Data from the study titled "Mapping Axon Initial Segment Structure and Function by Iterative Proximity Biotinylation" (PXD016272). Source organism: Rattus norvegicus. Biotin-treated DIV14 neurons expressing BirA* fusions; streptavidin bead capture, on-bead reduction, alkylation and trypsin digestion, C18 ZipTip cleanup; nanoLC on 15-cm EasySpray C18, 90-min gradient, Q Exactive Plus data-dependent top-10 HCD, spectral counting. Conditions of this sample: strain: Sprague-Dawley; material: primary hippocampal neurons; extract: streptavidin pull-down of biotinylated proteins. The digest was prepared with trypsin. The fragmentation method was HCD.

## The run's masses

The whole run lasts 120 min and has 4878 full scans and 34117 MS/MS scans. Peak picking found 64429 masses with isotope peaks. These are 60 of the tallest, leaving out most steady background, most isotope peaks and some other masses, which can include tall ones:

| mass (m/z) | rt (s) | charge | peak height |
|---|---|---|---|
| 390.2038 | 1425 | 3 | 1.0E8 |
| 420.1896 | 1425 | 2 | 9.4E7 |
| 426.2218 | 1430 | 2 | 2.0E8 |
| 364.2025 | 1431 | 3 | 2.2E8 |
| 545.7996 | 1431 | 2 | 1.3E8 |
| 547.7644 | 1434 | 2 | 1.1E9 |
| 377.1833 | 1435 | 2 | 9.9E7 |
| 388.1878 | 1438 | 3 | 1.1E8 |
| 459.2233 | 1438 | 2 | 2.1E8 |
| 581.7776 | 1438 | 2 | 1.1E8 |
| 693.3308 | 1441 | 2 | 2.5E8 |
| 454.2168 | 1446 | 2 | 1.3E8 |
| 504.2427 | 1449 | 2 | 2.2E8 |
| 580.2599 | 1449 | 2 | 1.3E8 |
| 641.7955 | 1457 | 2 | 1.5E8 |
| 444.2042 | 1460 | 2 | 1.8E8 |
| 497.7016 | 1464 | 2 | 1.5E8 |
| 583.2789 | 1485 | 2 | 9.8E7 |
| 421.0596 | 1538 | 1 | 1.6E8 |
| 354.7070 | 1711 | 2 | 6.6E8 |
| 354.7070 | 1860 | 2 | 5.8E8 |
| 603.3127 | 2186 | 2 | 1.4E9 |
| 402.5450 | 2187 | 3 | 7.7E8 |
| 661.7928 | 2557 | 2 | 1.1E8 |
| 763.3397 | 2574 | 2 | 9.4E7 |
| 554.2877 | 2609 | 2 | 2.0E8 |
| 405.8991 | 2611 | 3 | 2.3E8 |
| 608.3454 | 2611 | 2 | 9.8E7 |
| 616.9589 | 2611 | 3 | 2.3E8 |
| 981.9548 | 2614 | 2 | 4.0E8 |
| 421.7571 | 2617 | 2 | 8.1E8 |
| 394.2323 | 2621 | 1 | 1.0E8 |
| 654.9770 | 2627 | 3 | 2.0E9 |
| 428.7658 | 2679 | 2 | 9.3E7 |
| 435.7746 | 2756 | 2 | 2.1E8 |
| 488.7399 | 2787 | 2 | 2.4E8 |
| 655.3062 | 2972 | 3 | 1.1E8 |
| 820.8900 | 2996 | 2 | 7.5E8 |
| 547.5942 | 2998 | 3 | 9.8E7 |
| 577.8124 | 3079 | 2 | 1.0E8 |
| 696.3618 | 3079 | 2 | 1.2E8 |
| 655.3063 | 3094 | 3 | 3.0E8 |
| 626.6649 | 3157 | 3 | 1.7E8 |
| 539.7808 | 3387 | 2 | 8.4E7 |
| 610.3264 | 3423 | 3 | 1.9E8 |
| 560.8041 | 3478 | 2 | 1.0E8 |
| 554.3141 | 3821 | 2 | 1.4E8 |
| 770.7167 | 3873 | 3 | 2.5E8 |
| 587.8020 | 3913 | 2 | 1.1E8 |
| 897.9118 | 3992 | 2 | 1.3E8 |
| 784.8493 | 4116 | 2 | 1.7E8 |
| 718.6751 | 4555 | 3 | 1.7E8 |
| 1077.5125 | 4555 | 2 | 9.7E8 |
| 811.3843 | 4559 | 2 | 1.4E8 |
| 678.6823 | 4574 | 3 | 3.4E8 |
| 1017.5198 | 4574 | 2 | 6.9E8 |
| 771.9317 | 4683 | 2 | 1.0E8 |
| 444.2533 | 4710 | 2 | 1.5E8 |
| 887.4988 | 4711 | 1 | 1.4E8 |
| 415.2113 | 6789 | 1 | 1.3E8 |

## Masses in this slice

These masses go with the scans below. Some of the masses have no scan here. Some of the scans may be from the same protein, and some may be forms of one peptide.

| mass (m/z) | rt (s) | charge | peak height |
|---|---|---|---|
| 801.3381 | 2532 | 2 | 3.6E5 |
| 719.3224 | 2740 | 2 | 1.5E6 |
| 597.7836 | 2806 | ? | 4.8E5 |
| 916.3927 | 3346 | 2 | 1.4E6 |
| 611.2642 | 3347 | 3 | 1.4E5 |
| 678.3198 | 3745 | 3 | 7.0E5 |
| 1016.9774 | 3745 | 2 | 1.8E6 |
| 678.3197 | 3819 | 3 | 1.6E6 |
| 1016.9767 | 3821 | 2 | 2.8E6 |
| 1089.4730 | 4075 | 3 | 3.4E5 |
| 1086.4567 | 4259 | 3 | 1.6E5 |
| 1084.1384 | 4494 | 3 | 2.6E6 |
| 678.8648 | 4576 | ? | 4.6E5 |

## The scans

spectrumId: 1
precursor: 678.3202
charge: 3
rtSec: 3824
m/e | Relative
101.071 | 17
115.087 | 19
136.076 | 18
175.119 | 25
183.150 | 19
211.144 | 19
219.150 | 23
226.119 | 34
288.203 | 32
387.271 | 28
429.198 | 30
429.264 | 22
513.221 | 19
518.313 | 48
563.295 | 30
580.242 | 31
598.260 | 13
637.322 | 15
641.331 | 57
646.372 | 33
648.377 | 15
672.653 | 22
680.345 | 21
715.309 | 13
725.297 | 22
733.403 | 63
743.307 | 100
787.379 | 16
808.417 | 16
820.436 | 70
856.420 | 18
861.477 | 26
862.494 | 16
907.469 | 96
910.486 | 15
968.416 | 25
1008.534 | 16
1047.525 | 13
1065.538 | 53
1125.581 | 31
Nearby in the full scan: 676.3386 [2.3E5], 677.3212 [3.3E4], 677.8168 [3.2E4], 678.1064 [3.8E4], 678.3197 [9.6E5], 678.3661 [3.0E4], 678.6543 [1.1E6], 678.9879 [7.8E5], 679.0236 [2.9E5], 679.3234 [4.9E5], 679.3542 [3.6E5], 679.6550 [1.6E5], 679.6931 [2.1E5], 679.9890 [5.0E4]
Peak annotations: b6 743.307, y8 907.469, y7 820.436, y6 733.403, y10 1065.538, y4 518.313, int. PQ 226.119, y5 646.372, y2 288.203, b5 580.242, y3 387.271, b8 968.416, y1 175.119, b6-18 725.297, imm(Y) 136.076, imm(Q) 101.071, a6 715.309, y10-18 1047.525
Top candidate: TPSFM(+15.99)YPQGTSSSQMVLR
Confidence: 99%
Also possible: none
Protein: Neurofascin (Nfasc, P97685)

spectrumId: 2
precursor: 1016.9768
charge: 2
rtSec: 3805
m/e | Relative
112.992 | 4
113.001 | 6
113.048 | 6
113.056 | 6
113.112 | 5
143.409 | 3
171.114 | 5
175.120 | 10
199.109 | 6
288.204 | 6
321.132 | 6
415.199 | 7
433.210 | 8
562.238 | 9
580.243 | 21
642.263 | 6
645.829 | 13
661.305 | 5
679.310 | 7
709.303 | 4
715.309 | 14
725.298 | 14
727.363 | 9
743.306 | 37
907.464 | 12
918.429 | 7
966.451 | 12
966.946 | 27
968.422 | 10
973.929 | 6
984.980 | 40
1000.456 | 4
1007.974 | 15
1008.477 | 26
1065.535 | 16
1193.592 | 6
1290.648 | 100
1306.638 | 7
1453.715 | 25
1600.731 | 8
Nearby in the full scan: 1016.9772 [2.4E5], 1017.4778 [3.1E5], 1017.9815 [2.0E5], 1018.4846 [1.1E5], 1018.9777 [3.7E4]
The same neutral mass as scan 1, in a different charge state and at about the same time. The peaks in common include scan 1's b5, b6, b8, y1, y2, y8 and y10.
Peak annotations: y12 1290.648, p-64^2 984.980, b6 743.306, p-17^2 1008.477, y13 1453.715, b5 580.243, y10 1065.535, p-18^2 1007.974, b6-18 725.298, a6 715.309, y12^2 645.829, y8 907.464, y17^2 966.451, b8 968.422, y1 175.120, b5-18 562.238, y13^2 727.363, b4 433.210, y14 1600.731, b4-18 415.199, b6-64 679.310, y2 288.204, int. PSFM(+15.99)Y 642.263, y11 1193.592, b2 199.109, a2 171.114
Top candidate: TPSFM(+15.99)YPQGTSSSQMVLR
Confidence: 99%
Also possible: none
Protein: Neurofascin (Nfasc, P97685)

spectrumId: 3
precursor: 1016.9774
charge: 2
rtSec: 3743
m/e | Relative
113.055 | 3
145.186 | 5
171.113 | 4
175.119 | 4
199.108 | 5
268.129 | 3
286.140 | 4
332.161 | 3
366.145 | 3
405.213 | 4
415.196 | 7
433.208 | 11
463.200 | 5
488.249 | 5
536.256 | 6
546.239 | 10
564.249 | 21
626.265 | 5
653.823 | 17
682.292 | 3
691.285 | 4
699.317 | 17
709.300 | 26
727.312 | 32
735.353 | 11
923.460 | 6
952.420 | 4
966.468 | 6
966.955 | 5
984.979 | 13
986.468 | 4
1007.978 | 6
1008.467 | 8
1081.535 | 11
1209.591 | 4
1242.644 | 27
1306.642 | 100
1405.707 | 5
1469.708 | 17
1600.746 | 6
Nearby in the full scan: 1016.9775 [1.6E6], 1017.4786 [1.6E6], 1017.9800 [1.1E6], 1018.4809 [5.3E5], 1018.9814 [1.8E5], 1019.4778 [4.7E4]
Same precursor as scan 2. A modification may sit on another residue here, which would move the fragments between the two sites. Shared peaks include scan 2's b2, b4, y1 and y14.
Peak annotations: y12 1306.642, b6 727.312, y12-64 1242.644, b6-18 709.300, b5 564.249, y13 1469.708, a6 699.317, y12^2 653.823, p-64^2 984.979, y13^2 735.353, y10 1081.535, b4 433.208, b5-18 546.239, p-17^2 1008.467, b4-18 415.196, p-18^2 1007.978, y8 923.460, y14 1600.746, a5 536.256, y13-64 1405.707, int. PSFM 463.200, b2 199.108, int. PSFMY 626.265, y11 1209.591, b8 952.420, b3 286.140, a4 405.213, y1 175.119, a2 171.113, int. PSF 332.161, int. SFM 366.145, b3-18 268.129
Top candidate: TPSFMYPQGTSSSQM(+15.99)VLR
Confidence: 99%
Also possible: none
Protein: Neurofascin (Nfasc, P97685)

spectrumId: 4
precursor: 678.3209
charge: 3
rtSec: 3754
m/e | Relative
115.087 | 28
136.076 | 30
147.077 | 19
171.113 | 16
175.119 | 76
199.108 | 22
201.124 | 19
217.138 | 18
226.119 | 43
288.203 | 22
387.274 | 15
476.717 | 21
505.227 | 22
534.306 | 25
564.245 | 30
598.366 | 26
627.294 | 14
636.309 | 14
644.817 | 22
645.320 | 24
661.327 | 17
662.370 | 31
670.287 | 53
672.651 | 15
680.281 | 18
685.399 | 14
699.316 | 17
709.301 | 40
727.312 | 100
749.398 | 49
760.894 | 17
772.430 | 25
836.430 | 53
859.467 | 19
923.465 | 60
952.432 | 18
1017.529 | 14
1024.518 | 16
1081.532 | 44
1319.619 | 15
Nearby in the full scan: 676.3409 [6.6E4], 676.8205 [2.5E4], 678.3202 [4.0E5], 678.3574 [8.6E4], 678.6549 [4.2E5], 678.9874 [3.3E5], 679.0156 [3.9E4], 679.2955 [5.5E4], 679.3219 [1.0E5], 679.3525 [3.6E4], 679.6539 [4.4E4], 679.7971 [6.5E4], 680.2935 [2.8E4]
The same neutral mass as scan 3, at another charge and at about the same time. Shared peaks include scan 3's b2, b5, b6, b8, y1, y8 and y10.
Peak annotations: b6 727.312, y1 175.119, y8 923.465, y7 836.430, y6 749.398, y10 1081.532, int. PQ 226.119, b6-18 709.301, y5 662.370, b5 564.245, imm(Y) 136.076, y5-64 598.366, y4 534.306, y7-64 772.430, y12-17^2 645.320, y12-18^2 644.817, b2 199.108, y2 288.203, y8-64 859.467, b8 952.432, a6 699.316, a2 171.113, y9 1024.518, y3 387.274, p-17^3 672.651, y6-64 685.399, y10-64 1017.529
Top candidate: TPSFMYPQGTSSSQM(+15.99)VLR
Confidence: 99%
Also possible: none
Protein: Neurofascin (Nfasc, P97685)

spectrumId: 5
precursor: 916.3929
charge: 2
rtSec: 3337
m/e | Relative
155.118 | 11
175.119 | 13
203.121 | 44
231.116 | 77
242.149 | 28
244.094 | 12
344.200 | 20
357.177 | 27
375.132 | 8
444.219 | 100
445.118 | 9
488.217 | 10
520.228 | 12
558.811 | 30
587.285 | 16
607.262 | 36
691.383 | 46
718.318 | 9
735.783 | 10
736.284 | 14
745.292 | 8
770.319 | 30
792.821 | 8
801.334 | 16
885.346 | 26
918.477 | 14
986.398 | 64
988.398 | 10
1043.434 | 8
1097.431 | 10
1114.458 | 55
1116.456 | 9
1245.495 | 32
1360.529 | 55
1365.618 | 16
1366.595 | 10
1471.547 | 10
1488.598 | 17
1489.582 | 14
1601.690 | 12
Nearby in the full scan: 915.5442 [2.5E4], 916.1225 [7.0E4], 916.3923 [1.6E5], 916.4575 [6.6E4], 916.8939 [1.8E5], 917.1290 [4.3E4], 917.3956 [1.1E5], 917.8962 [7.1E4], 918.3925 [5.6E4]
Peak annotations: b2 231.116, y8 986.398, y11 1360.529, y9 1114.458, a2 203.121, y5 607.262, y10 1245.495, y6 770.319, int. LQ 242.149, int. LQD 357.177, y7 885.346, b3 344.200, y12 1488.598, y13^2 801.334, b5 587.285, y12-17^2 736.284, y1 175.119, y13 1601.690, int. QD 244.094, y4 520.228, y9-17 1097.431, int. MLQD 488.217, y12-17 1471.547, y12-18^2 735.783, b6 718.318, y13-17^2 792.821, int. QDM 375.132
Top candidate: VMLQDMQTDYSC(+57.02)NAR
Confidence: 99%
Also possible: none
Protein: Neurofascin (Nfasc, P97685)

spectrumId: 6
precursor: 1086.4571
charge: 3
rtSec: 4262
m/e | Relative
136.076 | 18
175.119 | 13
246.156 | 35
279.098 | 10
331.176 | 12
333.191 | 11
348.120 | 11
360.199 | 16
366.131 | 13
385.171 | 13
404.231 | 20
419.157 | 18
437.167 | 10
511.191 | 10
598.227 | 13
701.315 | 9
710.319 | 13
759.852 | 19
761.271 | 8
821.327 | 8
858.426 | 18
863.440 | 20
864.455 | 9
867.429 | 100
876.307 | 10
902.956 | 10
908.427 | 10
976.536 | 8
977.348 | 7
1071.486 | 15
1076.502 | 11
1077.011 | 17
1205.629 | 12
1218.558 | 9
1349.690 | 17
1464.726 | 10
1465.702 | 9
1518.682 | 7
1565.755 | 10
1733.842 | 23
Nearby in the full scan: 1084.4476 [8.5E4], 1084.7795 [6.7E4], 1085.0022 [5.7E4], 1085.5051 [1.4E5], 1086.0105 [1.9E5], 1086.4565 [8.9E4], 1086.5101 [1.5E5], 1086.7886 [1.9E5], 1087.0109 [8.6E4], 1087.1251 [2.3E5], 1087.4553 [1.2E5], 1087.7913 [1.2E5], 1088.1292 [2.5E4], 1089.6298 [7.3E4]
Peak annotations: y2 246.156, b14^2 759.852, imm(Y) 136.076, y3 360.199, b10 1071.486, y5 598.227, int. DYS 366.131, b13^2 710.319, y1 175.119, int. DYS-18 348.120, b9 908.427, y4 511.191, y7 876.307, b11 1218.558, b13-18^2 701.315, y8 977.348, b14 1518.682
Top candidate: VSQGHNGDLYFSNVMLQDM(+15.99)QTDYSC(+47.98)NAR
Confidence: 30%
Also possible: VSQGHNGDLYFSNVM(+15.99)LQDMQTDYSC(+47.98)NAR, probability 10%
The site of the modification is ambiguous.
Protein: Neurofascin (Nfasc, P97685), if the peptide is right

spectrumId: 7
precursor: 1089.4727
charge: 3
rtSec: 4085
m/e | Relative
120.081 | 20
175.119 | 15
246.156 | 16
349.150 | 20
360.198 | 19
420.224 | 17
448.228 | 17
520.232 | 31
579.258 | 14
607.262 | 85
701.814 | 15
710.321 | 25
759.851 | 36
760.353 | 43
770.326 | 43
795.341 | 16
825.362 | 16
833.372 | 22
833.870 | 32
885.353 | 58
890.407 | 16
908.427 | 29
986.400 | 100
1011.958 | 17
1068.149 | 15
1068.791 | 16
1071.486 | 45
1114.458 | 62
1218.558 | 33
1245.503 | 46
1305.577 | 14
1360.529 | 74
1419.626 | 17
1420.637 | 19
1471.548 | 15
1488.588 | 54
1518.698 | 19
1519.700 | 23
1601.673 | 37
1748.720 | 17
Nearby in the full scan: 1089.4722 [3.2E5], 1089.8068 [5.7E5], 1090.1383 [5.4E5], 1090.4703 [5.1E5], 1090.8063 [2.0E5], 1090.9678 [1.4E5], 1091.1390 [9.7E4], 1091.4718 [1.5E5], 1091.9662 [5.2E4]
Compared with scan 5, this peptide measures about 1434.63 Da heavier. The peaks in common include that scan's y6, y7, y8, y9, y10, y11, y12 and y13.
Peak annotations: y8 986.400, y5 607.262, y11 1360.529, y9 1114.458, y7 885.353, y12 1488.588, y10 1245.503, b10 1071.486, y6 770.326, b14^2 M+1 760.353, y13 1601.673, b14^2 759.851, b11 1218.558, b15^2 M+1 833.870, y4 520.232, b9 908.427, b13^2 710.321, b14 M+1 1519.700, b15^2 833.372, imm(F) 120.081, int. FSN 349.150, b14 1518.698, y3 360.198, b13 M+1 1420.637, b13 1419.626, y14 1748.720, b9-18 890.407, y2 246.156, b8 795.341, b13-17^2 701.814, y1 175.119, y12-17 1471.548, b12 1305.577
Top candidate: VSQGHNGDLYFSNVM(+15.99)LQDMQTDYSC(+57.02)NAR
Confidence: 99%
Also possible: none
Protein: Neurofascin (Nfasc, P97685)

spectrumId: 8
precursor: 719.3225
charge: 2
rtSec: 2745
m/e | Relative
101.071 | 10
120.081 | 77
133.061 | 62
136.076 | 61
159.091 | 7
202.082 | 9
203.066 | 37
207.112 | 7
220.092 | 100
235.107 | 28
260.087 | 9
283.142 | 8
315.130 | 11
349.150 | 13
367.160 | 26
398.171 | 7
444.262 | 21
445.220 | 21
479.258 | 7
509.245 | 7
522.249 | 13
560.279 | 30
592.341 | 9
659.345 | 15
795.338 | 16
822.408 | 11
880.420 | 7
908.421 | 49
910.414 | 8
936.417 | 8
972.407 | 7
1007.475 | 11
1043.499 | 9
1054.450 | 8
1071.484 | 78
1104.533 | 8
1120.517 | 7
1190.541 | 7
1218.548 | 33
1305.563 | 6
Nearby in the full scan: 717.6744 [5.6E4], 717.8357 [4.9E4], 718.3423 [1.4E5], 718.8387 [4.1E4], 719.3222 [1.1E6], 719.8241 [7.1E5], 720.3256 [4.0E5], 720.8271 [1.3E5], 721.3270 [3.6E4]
Compared with scan 7, the neutral mass is about 1828.77 Da lighter. Recurring here: that scan's b8, b9, b10 and b11.
Peak annotations: y2 220.092, b10 1071.484, imm(F) 120.081, y1 133.061, imm(Y) 136.076, b9 908.421, y2-17 203.066, b11 1218.548, int. FS 235.107, y3 367.160, b8 795.338, y3-18 349.150, imm(Q) 101.071, y2-18 202.082, b10-17 1054.450, int. FS-28 207.112, b8^2 398.171, b5 509.245, a9 880.420
Top candidate: VSQGHNGDLYFSN
Confidence: 99%
Also possible: none
Protein: Neurofascin (Nfasc, P97685)

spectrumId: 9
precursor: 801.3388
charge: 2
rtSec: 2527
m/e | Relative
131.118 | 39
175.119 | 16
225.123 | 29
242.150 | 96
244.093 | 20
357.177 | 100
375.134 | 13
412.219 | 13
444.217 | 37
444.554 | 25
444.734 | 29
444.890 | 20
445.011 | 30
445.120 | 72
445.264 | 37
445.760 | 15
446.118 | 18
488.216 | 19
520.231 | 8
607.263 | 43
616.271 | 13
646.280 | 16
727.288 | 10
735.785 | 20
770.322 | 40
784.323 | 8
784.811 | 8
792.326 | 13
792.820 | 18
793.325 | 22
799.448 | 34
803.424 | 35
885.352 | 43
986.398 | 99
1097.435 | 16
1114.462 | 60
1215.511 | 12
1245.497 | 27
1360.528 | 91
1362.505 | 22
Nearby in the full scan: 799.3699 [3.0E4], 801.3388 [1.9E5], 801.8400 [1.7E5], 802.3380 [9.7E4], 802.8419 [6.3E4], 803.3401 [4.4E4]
Compared with scan 5, the neutral mass is about 230.11 Da lighter. Shared peaks include scan 5's y4, y5, y6, y7, y8, y9, y10 and y11. Moved by the same mass: that scan's b5 to 357.177 (b3 here), b6 to 488.216 (b4 here).
Peak annotations: b3 357.177, y8 986.398, b2 242.150, y11 1360.528, y9 1114.462, y5 607.263, y7 885.352, y6 770.322, b2-17 225.123, y10 1245.497, p-17^2 M+1 793.325, int. QD 244.093, y12-18^2 735.785, b4 488.216, p-17^2 792.820, y9-17 1097.435, y1 175.119, int. QDM 375.134, p-18^2 792.326, b5 616.271, y4 520.231
Top candidate: LQDMQTDYSC(+57.02)NAR
Confidence: 99%
Also possible: none
Protein: Neurofascin (Nfasc, P97685)

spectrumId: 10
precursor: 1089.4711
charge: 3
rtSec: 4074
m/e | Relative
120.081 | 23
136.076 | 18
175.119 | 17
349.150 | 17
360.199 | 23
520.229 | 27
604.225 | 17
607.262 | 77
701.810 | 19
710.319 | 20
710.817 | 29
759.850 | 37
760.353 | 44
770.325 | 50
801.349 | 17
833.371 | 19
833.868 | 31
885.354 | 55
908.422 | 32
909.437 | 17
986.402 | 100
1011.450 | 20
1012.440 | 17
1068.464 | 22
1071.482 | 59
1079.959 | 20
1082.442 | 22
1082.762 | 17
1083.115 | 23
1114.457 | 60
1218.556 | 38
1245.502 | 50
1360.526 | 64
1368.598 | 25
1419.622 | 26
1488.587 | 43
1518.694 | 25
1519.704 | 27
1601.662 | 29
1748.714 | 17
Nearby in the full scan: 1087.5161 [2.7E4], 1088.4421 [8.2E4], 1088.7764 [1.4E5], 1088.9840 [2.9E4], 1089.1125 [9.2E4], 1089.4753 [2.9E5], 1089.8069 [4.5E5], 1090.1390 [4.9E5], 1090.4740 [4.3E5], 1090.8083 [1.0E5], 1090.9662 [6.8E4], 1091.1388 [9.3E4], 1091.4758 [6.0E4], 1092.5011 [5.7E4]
Same precursor as scan 7 and at about the same time. Recurring here: scan 7's y7, y8, y9, y10, y11, y12, y13 and y14.
Peak annotations: y8 986.402, y5 607.262, y11 1360.526, y9 1114.457, b10 1071.482, y7 885.354, y10 1245.502, y6 770.325, b14^2 M+1 760.353, y12 1488.587, b11 1218.556, b14^2 759.850, b9 908.422, b15^2 M+1 833.868, y13 1601.662, b13^2 M+1 710.817, y4 520.229, b14 M+1 1519.704, b13 1419.622, b14 1518.694, y3 360.199, imm(F) 120.081, b19-17^2 1068.464, b18^2 1011.450, b13^2 710.319, b15^2 833.371, b13-17^2 701.810, imm(Y) 136.076, y1 175.119, int. FSN 349.150, y14 1748.714
Top candidate: VSQGHNGDLYFSNVM(+15.99)LQDMQTDYSC(+57.02)NAR
Confidence: 99%
Also possible: none
Protein: Neurofascin (Nfasc, P97685)

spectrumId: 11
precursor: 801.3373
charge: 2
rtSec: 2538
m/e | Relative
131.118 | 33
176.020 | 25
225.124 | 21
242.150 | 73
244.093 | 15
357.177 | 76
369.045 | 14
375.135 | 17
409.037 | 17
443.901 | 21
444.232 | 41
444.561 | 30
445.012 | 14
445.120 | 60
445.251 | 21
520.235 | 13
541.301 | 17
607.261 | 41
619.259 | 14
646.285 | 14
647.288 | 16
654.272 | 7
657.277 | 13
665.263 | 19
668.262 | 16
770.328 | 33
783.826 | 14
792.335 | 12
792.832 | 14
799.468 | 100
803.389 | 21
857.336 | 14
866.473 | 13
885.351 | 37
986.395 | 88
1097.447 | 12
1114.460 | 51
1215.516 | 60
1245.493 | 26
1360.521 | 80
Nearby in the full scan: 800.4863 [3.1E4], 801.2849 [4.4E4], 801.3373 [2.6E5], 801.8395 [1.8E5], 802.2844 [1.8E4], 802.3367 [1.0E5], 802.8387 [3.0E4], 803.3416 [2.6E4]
The same precursor as scan 9 and at about the same time. Shared peaks include that scan's y4, y5, y6, y7, y8, y9, y10 and y11.
Peak annotations: y8 986.395, y11 1360.521, b3 357.177, b2 242.150, y9 1114.460, y5 607.261, y7 885.351, y6 770.328, y10 1245.493, b2-17 225.124, int. QDM 375.135, int. QD 244.093, p-17^2 792.832, y4 520.235, p-18^2 792.335, y9-17 1097.447
Top candidate: LQDMQTDYSC(+57.02)NAR
Confidence: 99%
Also possible: none
Protein: Neurofascin (Nfasc, P97685)

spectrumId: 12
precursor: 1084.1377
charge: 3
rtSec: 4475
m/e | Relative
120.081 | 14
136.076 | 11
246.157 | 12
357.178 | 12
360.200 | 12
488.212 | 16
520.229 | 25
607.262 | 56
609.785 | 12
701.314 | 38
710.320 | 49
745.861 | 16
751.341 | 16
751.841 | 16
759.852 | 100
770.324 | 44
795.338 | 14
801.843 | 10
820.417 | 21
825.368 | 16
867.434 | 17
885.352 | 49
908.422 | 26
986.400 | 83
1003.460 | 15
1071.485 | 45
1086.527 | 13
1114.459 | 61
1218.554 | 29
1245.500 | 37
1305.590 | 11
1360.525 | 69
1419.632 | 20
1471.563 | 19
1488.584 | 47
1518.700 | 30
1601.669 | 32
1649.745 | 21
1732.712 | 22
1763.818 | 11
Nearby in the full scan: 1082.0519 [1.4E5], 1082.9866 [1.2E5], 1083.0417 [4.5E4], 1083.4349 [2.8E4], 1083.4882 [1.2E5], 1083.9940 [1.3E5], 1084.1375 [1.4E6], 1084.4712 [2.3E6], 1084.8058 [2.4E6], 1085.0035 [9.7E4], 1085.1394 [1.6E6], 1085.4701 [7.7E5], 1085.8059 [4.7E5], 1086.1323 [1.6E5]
Relative to scan 10, the neutral mass is about 16.00 Da lighter. Recurring here: that scan's y6, y7, y8, y9, y10, y11, y12 and y13. Shifted by that mass, divided by the ion's charge: that scan's b15^2 to 825.368, b18^2 to 1003.460, y14 to 1732.712.
Peak annotations: b14^2 759.852, y8 986.400, y11 1360.525, y9 1114.459, y5 607.262, b13^2 710.320, y7 885.352, y12 1488.584, b10 1071.485, y6 770.324, b13-18^2 701.314, y10 1245.500, y13 1601.669, b14 1518.700, b11 1218.554, b9 908.422, y4 520.229, y14 1732.712, b15 1649.745, b13 1419.632, y12-17 1471.563, b15^2 825.368, b14-17^2 M+1 751.841, b14-17^2 751.341, b18^2 1003.460, imm(F) 120.081, b8 795.338, y3 360.200, y2 246.157, b11^2 609.785, int. LQD 357.178, b12 1305.590, imm(Y) 136.076
Top candidate: VSQGHNGDLYFSNVMLQDMQTDYSC(+57.02)NAR
Confidence: 99%
Also possible: none
Protein: Neurofascin (Nfasc, P97685)

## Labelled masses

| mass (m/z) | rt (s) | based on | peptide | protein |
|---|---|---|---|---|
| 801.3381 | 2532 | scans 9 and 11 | LQDMQTDYSC(+57.02)NAR | Nfasc |
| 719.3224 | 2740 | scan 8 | VSQGHNGDLYFSN | Nfasc |
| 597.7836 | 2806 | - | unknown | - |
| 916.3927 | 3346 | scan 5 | VMLQDMQTDYSC(+57.02)NAR | Nfasc |
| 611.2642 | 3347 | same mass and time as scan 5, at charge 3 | VMLQDMQTDYSC(+57.02)NAR | Nfasc |
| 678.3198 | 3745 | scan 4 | TPSFMYPQGTSSSQM(+15.99)VLR | Nfasc |
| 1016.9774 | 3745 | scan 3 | TPSFMYPQGTSSSQM(+15.99)VLR | Nfasc |
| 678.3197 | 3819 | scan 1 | TPSFM(+15.99)YPQGTSSSQMVLR | Nfasc |
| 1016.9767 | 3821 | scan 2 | TPSFM(+15.99)YPQGTSSSQMVLR | Nfasc |
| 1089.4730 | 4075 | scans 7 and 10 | VSQGHNGDLYFSNVM(+15.99)LQDMQTDYSC(+57.02)NAR | Nfasc |
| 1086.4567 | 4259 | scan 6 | VSQGHNGDLYFSNVMLQDM(+15.99)QTDYSC(+47.98)NAR (only a guess) | Nfasc, if the peptide is right |
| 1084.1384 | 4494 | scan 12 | VSQGHNGDLYFSNVMLQDMQTDYSC(+57.02)NAR | Nfasc |
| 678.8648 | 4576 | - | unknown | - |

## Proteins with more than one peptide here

- Scans 1, 2, 3, 4, 5, 7, 8, 9, 10, 11 and 12: 5 peptides of Neurofascin (Nfasc, P97685). These scans cover residues 189-216 and 243-260 of its 1240 residues. Scan 6 may belong here too.